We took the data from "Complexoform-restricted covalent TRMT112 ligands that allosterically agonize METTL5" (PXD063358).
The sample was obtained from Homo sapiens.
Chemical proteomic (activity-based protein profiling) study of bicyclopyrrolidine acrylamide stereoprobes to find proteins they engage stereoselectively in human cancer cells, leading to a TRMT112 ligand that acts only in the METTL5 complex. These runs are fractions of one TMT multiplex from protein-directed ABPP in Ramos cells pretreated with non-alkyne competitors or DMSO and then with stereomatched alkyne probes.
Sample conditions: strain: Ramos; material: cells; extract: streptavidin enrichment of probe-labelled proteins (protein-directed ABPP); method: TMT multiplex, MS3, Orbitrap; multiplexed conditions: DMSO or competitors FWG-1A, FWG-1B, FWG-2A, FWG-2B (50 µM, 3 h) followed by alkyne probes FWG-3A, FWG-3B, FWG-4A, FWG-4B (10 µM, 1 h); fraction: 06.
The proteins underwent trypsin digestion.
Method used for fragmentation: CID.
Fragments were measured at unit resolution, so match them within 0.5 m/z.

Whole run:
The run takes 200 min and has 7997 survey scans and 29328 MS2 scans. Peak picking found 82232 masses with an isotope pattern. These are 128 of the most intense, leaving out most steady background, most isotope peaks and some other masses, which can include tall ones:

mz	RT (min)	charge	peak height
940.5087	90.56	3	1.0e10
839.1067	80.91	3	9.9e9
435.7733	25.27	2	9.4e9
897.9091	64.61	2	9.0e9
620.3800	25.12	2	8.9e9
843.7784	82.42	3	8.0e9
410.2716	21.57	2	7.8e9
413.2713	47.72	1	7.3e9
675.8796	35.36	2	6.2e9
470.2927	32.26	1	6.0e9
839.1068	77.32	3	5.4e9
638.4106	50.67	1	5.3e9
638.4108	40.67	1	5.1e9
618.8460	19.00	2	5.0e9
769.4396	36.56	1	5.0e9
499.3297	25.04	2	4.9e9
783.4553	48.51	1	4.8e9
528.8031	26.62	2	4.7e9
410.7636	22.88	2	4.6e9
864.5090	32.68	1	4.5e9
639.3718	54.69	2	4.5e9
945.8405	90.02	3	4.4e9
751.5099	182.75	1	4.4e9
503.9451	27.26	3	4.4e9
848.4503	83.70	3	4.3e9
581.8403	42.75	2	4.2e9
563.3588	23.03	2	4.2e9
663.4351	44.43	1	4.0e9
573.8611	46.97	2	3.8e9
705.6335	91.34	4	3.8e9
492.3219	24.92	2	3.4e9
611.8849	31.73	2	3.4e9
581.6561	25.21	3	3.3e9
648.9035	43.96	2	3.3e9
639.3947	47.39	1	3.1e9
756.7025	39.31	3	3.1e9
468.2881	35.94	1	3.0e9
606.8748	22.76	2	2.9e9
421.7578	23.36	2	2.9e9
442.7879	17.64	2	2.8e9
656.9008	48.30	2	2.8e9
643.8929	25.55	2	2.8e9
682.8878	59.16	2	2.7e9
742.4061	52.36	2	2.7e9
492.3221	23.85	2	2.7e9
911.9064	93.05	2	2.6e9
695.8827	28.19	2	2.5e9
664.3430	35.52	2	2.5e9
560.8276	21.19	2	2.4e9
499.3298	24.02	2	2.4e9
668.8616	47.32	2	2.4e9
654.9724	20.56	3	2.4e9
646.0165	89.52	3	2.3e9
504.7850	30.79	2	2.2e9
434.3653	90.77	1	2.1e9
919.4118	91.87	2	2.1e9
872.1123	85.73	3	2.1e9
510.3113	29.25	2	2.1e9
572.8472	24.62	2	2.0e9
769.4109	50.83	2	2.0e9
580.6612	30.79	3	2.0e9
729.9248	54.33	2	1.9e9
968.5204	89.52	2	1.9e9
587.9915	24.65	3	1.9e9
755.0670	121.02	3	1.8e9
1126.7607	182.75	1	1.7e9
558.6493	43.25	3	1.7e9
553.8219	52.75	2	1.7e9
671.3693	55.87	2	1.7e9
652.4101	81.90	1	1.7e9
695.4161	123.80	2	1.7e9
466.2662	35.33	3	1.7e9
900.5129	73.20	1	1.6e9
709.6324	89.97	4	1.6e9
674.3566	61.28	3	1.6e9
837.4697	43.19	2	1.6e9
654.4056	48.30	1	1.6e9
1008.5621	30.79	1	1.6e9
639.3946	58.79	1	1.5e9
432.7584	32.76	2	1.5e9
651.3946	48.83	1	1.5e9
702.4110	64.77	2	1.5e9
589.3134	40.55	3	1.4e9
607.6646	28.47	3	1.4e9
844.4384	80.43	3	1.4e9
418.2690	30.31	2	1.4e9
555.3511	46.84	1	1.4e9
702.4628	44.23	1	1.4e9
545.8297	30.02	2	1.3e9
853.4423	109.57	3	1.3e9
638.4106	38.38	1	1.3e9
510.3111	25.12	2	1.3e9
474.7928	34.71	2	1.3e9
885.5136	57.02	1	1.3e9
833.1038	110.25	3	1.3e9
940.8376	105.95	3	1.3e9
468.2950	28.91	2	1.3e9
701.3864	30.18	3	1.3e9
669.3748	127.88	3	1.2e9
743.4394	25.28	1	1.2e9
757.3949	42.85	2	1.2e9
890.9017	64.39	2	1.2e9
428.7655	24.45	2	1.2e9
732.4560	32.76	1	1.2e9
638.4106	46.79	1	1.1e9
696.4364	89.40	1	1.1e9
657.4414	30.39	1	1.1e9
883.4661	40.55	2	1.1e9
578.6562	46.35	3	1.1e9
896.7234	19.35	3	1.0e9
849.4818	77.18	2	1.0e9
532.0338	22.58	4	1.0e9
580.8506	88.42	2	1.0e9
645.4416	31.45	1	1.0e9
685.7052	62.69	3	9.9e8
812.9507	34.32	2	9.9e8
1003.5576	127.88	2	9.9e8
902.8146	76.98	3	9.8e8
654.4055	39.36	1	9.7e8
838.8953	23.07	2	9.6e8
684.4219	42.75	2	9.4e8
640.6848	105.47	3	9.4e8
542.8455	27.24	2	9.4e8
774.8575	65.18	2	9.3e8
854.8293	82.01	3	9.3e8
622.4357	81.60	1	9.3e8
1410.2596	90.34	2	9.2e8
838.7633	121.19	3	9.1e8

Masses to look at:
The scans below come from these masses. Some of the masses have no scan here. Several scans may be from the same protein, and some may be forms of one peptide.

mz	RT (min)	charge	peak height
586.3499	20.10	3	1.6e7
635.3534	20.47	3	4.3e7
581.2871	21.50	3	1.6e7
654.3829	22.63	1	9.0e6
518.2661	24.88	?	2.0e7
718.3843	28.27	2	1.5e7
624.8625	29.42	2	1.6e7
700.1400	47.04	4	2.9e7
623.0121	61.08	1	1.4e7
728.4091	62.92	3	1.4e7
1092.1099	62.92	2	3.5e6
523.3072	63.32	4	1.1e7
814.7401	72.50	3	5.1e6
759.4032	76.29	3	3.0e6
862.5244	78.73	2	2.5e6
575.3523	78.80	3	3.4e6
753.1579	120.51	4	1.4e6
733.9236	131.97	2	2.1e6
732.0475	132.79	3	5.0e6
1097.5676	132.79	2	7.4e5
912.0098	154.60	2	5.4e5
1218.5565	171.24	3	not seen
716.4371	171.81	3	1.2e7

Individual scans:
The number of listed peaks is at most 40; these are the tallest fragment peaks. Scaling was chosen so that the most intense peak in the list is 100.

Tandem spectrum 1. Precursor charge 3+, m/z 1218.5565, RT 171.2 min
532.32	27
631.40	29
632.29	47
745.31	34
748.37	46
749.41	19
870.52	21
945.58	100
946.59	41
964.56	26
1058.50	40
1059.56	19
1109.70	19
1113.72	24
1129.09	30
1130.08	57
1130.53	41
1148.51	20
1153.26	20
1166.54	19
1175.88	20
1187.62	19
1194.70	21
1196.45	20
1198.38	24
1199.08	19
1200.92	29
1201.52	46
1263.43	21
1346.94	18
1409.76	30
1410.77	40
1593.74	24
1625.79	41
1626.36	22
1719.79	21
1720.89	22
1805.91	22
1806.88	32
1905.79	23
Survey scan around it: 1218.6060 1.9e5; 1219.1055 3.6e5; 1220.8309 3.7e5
Ranking:
1) (tmtpro)-QTDVSEDSNDDM(ox)DEDEVFGFISLLNLTER (90%)
Matched peaks:
631.40,b3-H2O
632.29,y5
745.31,y6
748.37,b4
749.41,b4 M+1
945.58,y8
946.59,y8 M+1
964.56,b6
1058.50,y9
1059.56,y9 M+1
1130.08,y19²⁺
1148.51,b8-H2O
1166.54,b8
1196.45,b18²⁺
1263.43,b9-NH3
1409.76,y12

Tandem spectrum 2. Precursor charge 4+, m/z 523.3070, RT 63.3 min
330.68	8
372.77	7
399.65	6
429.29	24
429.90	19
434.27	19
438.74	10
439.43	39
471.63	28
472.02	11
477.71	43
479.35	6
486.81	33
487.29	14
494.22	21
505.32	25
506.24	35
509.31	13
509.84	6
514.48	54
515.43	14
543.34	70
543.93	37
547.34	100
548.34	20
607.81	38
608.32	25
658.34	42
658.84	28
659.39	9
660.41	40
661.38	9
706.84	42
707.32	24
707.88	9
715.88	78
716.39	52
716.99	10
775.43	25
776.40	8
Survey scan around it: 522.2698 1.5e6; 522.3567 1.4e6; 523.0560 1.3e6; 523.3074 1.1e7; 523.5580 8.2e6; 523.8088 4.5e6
Ranking:
1) (tmtpro)-ELLDTELDLHK(tmtpro)R (99%)
Matched peaks:
372.77,y3²⁺
429.29,y4²⁺
434.27,b1
439.43,y8³⁺
477.71,y9³⁺
486.81,y5²⁺
494.22,b6-H2O²⁺
543.34,y6²⁺
547.34,b2
548.34,b2 M+1
607.81,y7²⁺
658.34,y8²⁺
660.41,b3
661.38,b3 M+1
715.88,y9²⁺
775.43,b4
776.40,b4 M+1

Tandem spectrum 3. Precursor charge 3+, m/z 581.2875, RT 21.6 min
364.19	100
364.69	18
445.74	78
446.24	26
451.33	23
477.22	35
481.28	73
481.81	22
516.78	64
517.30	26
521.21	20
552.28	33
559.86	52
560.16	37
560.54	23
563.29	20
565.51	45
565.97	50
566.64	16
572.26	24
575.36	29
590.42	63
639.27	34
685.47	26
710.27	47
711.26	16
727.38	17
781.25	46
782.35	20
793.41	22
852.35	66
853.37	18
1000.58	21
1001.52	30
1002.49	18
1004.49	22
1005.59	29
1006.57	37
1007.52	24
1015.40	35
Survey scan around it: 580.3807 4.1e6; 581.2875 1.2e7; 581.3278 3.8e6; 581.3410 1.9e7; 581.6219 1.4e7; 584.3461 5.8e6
Ranking:
1) (tmtpro)-TALHYAAASDM(ox)DR (99%)
Matched peaks:
364.19,b4²⁺
445.74,b5²⁺
477.22,b2
481.28,b6²⁺
516.78,b7²⁺
552.28,y4 or b8²⁺
575.36,parent-H2O³⁺
590.42,b3
639.27,y5
710.27,y6
711.26,y6 M+1
781.25,y7
782.35,y7 M+1
852.35,y8
853.37,y8 M+1
1015.40,y9

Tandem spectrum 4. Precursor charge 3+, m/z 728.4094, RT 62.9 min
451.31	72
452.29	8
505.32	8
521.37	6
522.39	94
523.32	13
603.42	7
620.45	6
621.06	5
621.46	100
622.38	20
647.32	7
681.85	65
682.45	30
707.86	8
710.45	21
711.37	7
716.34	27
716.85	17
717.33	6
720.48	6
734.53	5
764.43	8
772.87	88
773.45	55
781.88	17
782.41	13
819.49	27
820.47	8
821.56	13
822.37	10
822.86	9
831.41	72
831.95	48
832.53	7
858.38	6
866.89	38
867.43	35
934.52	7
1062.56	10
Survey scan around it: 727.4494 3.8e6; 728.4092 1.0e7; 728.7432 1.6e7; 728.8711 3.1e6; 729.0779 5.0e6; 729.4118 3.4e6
Ranking:
1) (tmtpro)-SIGSAVDQGNESIVAK(tmtpro) (99%)
Matched peaks:
451.31,y1
452.29,y1 M+1
522.39,y2
523.32,y2 M+1
603.42,y3-H2O
621.46,y3
622.38,y3 M+1
681.85,b11²⁺
716.34,b12-H2O²⁺
720.48,b5
734.53,y4
772.87,b13-H2O²⁺
781.88,b13²⁺
819.49,b6
820.47,b6 M+1
821.56,y5
831.41,b14²⁺
866.89,b15²⁺
934.52,b7
1062.56,b8

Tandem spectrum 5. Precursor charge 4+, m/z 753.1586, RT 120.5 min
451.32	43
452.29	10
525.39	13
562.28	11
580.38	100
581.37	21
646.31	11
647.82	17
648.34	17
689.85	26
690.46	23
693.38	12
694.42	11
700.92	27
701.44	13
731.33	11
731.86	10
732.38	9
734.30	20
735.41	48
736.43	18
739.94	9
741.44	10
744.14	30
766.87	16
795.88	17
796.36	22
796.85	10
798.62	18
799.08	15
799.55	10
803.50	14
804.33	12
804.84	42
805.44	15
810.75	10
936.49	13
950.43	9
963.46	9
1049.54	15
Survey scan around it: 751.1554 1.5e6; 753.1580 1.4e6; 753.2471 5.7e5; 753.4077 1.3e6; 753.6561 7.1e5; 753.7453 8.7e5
Ranking:
1) (tmtpro)-DQM(ox)LQIQNSTEPDPLLATLEK(tmtpro) isolated at M+1 (90%)
Matched peaks:
451.32,y1
452.29,y1 M+1
562.28,y2-H2O
580.38,y2
581.37,y2 M+1
693.38,y3
700.92,y10²⁺
804.84,b11²⁺
936.49,b5
1049.54,b6

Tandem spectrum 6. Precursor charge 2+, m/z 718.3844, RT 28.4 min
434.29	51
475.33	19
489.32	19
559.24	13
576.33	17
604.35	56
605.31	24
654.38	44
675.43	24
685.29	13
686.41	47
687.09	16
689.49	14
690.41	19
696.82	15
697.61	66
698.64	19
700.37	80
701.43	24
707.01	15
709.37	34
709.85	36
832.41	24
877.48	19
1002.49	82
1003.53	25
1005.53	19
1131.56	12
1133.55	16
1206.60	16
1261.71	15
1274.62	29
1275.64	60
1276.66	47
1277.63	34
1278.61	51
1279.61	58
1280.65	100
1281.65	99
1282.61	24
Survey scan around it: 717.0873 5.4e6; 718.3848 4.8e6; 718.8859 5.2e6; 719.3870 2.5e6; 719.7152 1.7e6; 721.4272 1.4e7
Ranking:
1) (tmtpro)-EGLLC(cam)QQQR (99%)
Matched peaks:
434.29,b1
559.24,y4
576.33,a3
604.35,b3
605.31,b3 M+1
689.49,a4
709.85,parent-H2O²⁺
832.41,y6
877.48,b5
1002.49,y8
1003.53,y8 M+1
1005.53,b6
1133.55,b7
1261.71,b8

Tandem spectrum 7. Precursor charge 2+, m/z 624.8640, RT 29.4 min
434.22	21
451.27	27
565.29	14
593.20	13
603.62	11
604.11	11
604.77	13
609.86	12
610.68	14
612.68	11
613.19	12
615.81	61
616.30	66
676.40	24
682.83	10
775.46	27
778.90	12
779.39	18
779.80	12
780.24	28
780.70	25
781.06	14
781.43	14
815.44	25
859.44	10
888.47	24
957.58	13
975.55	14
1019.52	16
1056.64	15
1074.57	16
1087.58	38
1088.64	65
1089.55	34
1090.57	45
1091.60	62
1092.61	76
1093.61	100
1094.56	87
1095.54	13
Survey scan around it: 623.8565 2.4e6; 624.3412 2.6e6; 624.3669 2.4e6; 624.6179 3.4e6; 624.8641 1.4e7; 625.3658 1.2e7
Ranking:
1) (tmtpro)-ENQVLSVR (99%)
Matched peaks:
434.22,b1
616.30,parent-H2O²⁺
676.40,b3
775.46,b4
815.44,y7
888.47,b5
957.58,b6-H2O
975.55,b6
1056.64,b7-H2O
1074.57,b7

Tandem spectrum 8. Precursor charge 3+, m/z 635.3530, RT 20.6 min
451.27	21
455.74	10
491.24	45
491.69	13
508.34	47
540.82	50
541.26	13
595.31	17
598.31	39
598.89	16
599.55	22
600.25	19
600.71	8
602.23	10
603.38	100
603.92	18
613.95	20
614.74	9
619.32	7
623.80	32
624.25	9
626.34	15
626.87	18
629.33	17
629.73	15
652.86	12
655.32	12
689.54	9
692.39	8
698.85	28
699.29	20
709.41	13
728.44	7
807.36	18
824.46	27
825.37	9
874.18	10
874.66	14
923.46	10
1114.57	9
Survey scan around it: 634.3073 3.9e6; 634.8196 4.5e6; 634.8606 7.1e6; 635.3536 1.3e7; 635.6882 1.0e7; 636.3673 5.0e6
Ranking:
1) (tmtpro)-HSAPVNAVDNSGK(tmtpro) (99%)
Matched peaks:
451.27,y1
455.74,b6²⁺
491.24,b7²⁺
508.34,y2
540.82,b8²⁺
595.31,y3
598.31,b9²⁺
600.25,b3
629.33,parent-H2O³⁺
652.86,y10²⁺
655.32,b10²⁺
692.39,y4-NH3
698.85,b11²⁺
709.41,y4
807.36,y5-NH3
824.46,y5
825.37,y5 M+1
923.46,y6

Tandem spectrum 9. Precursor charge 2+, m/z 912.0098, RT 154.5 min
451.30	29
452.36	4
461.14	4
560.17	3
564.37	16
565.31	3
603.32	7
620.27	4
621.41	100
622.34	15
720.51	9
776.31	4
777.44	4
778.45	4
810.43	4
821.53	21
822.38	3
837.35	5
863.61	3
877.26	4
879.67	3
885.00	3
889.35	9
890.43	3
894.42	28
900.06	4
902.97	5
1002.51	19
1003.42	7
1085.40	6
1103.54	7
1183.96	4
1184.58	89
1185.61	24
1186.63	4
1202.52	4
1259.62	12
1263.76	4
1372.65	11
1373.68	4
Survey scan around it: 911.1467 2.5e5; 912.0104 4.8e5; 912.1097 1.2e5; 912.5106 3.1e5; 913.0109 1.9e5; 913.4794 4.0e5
Ranking:
1) (ac)-M(ox)DGVVTDLITVGLK(tmtpro) (99%)
Matched peaks:
451.30,y1
452.36,y1 M+1
461.14,b4
560.17,b5
564.37,y2
565.31,y2 M+1
603.32,y3-H2O
621.41,y3
622.34,y3 M+1
720.51,y4
776.31,b7
821.53,y5
822.38,y5 M+1
889.35,b8
890.43,b8 M+1
902.97,parent-H2O²⁺
1002.51,b9
1003.42,b9 M+1
1103.54,b10
1184.58,b11-H2O
1185.61,b11-H2O M+1
1202.52,b11
1259.62,b12
1263.76,y9
1372.65,b13
1373.68,b13 M+1

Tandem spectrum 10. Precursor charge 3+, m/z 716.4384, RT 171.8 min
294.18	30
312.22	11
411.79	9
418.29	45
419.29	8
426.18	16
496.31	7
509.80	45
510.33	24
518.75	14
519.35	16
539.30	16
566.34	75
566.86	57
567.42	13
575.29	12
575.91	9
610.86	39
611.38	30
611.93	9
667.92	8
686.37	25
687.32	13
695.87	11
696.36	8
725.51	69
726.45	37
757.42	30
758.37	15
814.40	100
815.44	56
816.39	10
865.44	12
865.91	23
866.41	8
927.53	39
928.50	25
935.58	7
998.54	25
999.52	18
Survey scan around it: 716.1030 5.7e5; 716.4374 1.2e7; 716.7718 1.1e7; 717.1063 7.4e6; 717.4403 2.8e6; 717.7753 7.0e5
Ranking:
1) (tmtpro)-LPPLPLTLALGAFLNHR (99%)
Matched peaks:
294.18,y2-H2O
312.22,y2
411.79,b5²⁺
418.29,b1
419.29,b1 M+1
426.18,y3
539.30,y4
566.34,b8-H2O²⁺
575.29,b8²⁺
610.86,b9²⁺
667.92,b10²⁺
686.37,y5
687.32,y5 M+1
695.87,b11²⁺
725.51,b4
726.45,b4 M+1
757.42,y6
758.37,y6 M+1
814.40,y7
815.44,y7 M+1
865.91,y16²⁺
927.53,y8
928.50,y8 M+1
935.58,b6
998.54,y9
999.52,y9 M+1

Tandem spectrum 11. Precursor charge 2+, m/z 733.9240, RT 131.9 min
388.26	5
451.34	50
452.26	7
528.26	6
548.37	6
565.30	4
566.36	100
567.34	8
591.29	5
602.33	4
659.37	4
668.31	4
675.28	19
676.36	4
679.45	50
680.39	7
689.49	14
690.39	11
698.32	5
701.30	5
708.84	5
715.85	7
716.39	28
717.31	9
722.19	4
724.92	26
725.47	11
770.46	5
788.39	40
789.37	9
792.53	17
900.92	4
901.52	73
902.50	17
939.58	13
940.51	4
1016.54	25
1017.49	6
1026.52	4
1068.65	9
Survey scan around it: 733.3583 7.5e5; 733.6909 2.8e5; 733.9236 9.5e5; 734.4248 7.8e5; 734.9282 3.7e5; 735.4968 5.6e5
Ranking:
1) DAVIEFLLDK(tmtpro) (99%)
Matched peaks:
451.34,y1
452.26,y1 M+1
528.26,b5
548.37,y2-H2O
566.36,y2
567.34,y2 M+1
591.29,y7²⁺
675.28,b6
676.36,b6 M+1
679.45,y3
680.39,y3 M+1
724.92,parent-H2O²⁺
770.46,b7-H2O
788.39,b7
789.37,b7 M+1
792.53,y4
901.52,b8
902.50,b8 M+1
939.58,y5
940.51,y5 M+1
1016.54,b9
1017.49,b9 M+1
1068.65,y6

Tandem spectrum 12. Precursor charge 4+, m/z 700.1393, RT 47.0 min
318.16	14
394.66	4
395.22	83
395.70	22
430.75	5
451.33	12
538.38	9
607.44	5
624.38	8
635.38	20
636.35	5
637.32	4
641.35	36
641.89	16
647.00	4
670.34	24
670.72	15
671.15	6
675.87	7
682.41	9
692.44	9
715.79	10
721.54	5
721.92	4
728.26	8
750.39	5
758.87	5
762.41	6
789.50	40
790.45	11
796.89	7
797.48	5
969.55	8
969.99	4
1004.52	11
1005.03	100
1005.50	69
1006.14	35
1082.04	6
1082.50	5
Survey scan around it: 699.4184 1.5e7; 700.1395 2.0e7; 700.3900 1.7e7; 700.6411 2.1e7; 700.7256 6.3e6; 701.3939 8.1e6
Ranking:
1) (tmtpro)-AAESVSK(tmtpro)PDVSEEAPGPSK(tmtpro) (99%)
Matched peaks:
318.16,y3²⁺
395.22,y5²⁺
430.75,y6²⁺
451.33,y1
538.38,y2
635.38,y3
636.35,y3 M+1
641.35,b7²⁺
692.44,y4
758.87,y12²⁺
762.41,b5
789.50,y5
790.45,y5 M+1
796.89,b10²⁺
969.55,b13²⁺
1005.03,b14²⁺
1082.04,b16²⁺

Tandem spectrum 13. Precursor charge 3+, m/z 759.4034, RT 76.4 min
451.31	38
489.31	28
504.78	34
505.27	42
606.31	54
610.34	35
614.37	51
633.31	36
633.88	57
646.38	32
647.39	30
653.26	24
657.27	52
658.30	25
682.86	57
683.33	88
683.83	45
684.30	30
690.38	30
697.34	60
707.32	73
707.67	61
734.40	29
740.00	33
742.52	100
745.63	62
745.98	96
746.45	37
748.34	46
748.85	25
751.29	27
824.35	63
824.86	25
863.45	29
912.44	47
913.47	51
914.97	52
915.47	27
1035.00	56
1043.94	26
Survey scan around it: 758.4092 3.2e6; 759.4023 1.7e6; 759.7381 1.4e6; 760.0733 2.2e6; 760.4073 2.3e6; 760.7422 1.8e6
Ranking:
1) (tmtpro)-LAPAHVDEQVFLYENAR (90%)
Matched peaks:
489.31,y4 or b2
504.78,b7²⁺
633.31,b9²⁺
657.27,b4
658.30,b4 M+1
682.86,b10²⁺
912.44,y7

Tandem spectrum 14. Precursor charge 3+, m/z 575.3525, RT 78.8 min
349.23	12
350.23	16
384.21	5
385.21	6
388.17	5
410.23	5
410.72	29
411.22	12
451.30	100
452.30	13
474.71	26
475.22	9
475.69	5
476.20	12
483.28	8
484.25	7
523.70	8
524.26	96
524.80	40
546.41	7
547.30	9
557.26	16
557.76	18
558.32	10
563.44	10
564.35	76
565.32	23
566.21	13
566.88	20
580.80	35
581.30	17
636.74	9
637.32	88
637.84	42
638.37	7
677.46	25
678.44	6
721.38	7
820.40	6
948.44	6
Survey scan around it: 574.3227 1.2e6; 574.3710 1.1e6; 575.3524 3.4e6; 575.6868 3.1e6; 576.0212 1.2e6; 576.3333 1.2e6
Ranking:
1) (tmtpro)-SEEAVQVLIK(tmtpro) (95%)
Matched peaks:
410.72,b5²⁺
451.30,y1
452.30,y1 M+1
474.71,b6²⁺
524.26,b7²⁺
546.41,y2-H2O
547.30,y2-NH3
564.35,y2
565.32,y2 M+1
580.80,b8²⁺
637.32,b9²⁺
677.46,y3
678.44,y3 M+1
721.38,b4
820.40,b5
948.44,b6

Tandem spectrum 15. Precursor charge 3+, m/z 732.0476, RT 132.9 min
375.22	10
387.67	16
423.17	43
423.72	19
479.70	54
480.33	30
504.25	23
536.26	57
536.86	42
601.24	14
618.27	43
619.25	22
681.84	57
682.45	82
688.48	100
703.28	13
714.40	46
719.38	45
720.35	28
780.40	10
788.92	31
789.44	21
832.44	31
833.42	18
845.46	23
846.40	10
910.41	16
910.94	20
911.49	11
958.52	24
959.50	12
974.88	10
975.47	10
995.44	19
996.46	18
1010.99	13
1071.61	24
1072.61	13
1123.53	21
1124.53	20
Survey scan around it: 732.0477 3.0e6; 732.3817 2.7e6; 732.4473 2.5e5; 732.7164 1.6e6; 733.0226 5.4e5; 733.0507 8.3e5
Ranking:
1) (tmtpro)-GDPEAALIQYLTNEEAR (99%)
Matched peaks:
375.22,y3
387.67,b5²⁺
504.25,y4
536.26,b8²⁺
601.24,y5-NH3
618.27,y5
619.25,y5 M+1
681.84,b10²⁺
703.28,b4
719.38,y6
788.92,b12²⁺
832.44,y7
833.42,y7 M+1
845.46,b6
846.40,b6 M+1
910.94,b14²⁺
958.52,b7
959.50,b7 M+1
975.47,b15²⁺
995.44,y8
1010.99,b16²⁺
1071.61,b8
1072.61,b8 M+1
1123.53,y9

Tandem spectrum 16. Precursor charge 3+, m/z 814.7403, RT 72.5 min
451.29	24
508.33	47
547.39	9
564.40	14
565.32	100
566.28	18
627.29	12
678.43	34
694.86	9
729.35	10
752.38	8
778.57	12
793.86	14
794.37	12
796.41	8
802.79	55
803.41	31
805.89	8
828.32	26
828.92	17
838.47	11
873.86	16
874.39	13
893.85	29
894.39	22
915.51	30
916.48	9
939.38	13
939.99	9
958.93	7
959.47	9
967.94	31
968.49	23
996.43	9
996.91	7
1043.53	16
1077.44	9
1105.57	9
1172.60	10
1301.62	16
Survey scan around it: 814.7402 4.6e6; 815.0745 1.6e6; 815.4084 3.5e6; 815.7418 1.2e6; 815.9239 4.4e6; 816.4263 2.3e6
Ranking:
1) (tmtpro)-FNYSVQEESDTC(cam)LGGK(tmtpro) (99%)
Matched peaks:
451.29,y1
508.33,y2
547.39,y3-H2O
565.32,y3
678.43,y4
694.86,b9²⁺
729.35,b3
752.38,b10²⁺
793.86,b11-H2O²⁺
802.79,b11²⁺
838.47,y5
873.86,b12-H2O²⁺
915.51,b5
916.48,b5 M+1
958.93,b14-H2O²⁺
967.94,b14²⁺
996.91,b15²⁺
1043.53,b6
1172.60,b7
1301.62,b8

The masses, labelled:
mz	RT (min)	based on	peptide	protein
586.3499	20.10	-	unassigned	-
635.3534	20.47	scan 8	(tmtpro)-HSAPVNAVDNSGK(tmtpro)	ANKRD44
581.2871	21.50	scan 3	(tmtpro)-TALHYAAASDM(ox)DR	ANKRD44
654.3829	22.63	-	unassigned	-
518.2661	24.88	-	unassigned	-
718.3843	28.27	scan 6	(tmtpro)-EGLLC(cam)QQQR	USP48
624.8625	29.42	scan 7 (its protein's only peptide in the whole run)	(tmtpro)-ENQVLSVR	BST2 (rests on one peptide)
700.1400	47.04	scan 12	(tmtpro)-AAESVSK(tmtpro)PDVSEEAPGPSK(tmtpro)	RTF2
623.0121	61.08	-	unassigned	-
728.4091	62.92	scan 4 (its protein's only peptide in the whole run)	(tmtpro)-SIGSAVDQGNESIVAK(tmtpro)	RACGAP1 (rests on one peptide)
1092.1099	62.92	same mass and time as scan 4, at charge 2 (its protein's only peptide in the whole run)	(tmtpro)-SIGSAVDQGNESIVAK(tmtpro)	RACGAP1 (rests on one peptide)
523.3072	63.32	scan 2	(tmtpro)-ELLDTELDLHK(tmtpro)R	RBM27
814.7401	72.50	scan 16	(tmtpro)-FNYSVQEESDTC(cam)LGGK(tmtpro)	BCCIP
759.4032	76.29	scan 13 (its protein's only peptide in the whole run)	(tmtpro)-LAPAHVDEQVFLYENAR	ZBED1 (rests on one peptide)
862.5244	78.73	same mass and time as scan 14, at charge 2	(tmtpro)-SEEAVQVLIK(tmtpro)	ANKRD44 (or a close relative)
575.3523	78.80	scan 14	(tmtpro)-SEEAVQVLIK(tmtpro)	ANKRD44 (or a close relative)
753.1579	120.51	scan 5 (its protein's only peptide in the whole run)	(tmtpro)-DQM(ox)LQIQNSTEPDPLLATLEK(tmtpro) isolated at M+1	PPP6R3 (rests on one peptide)
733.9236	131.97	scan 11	DAVIEFLLDK(tmtpro)	RTF2
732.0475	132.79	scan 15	(tmtpro)-GDPEAALIQYLTNEEAR	RBM27
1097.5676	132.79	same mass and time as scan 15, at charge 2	(tmtpro)-GDPEAALIQYLTNEEAR	RBM27
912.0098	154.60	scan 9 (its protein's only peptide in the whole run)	(ac)-M(ox)DGVVTDLITVGLK(tmtpro)	PTBP3 (rests on one peptide)
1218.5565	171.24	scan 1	(tmtpro)-QTDVSEDSNDDM(ox)DEDEVFGFISLLNLTER	BCCIP
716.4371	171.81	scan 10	(tmtpro)-LPPLPLTLALGAFLNHR	TOMM40

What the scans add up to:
- Scans 1 and 16: 2 peptides of BRCA2 and CDKN1A-interacting protein (BCCIP, Q9P287). These scans cover residues 108-136 and 264-279 of its 314 residues.
- Scans 2 and 15: 2 peptides of RNA-binding protein 27 (RBM27, Q9P2N5). These scans cover residues 636-652 and 901-912 of its 1060 residues.
- Scans 3, 8 and 14: 3 peptides of Serine/threonine-protein phosphatase 6 regulatory ankyrin repeat subunit B (ANKRD44, Q8N8A2). These scans cover residues 86-95, 473-485 and 861-873 of its 993 residues. 1 of the peptides could also come from a close relative.
- Scans 11 and 12: 2 peptides of Replication termination factor 2 (RTF2, Q9BY42). These scans cover residues 60-69 and 204-222 of its 306 residues.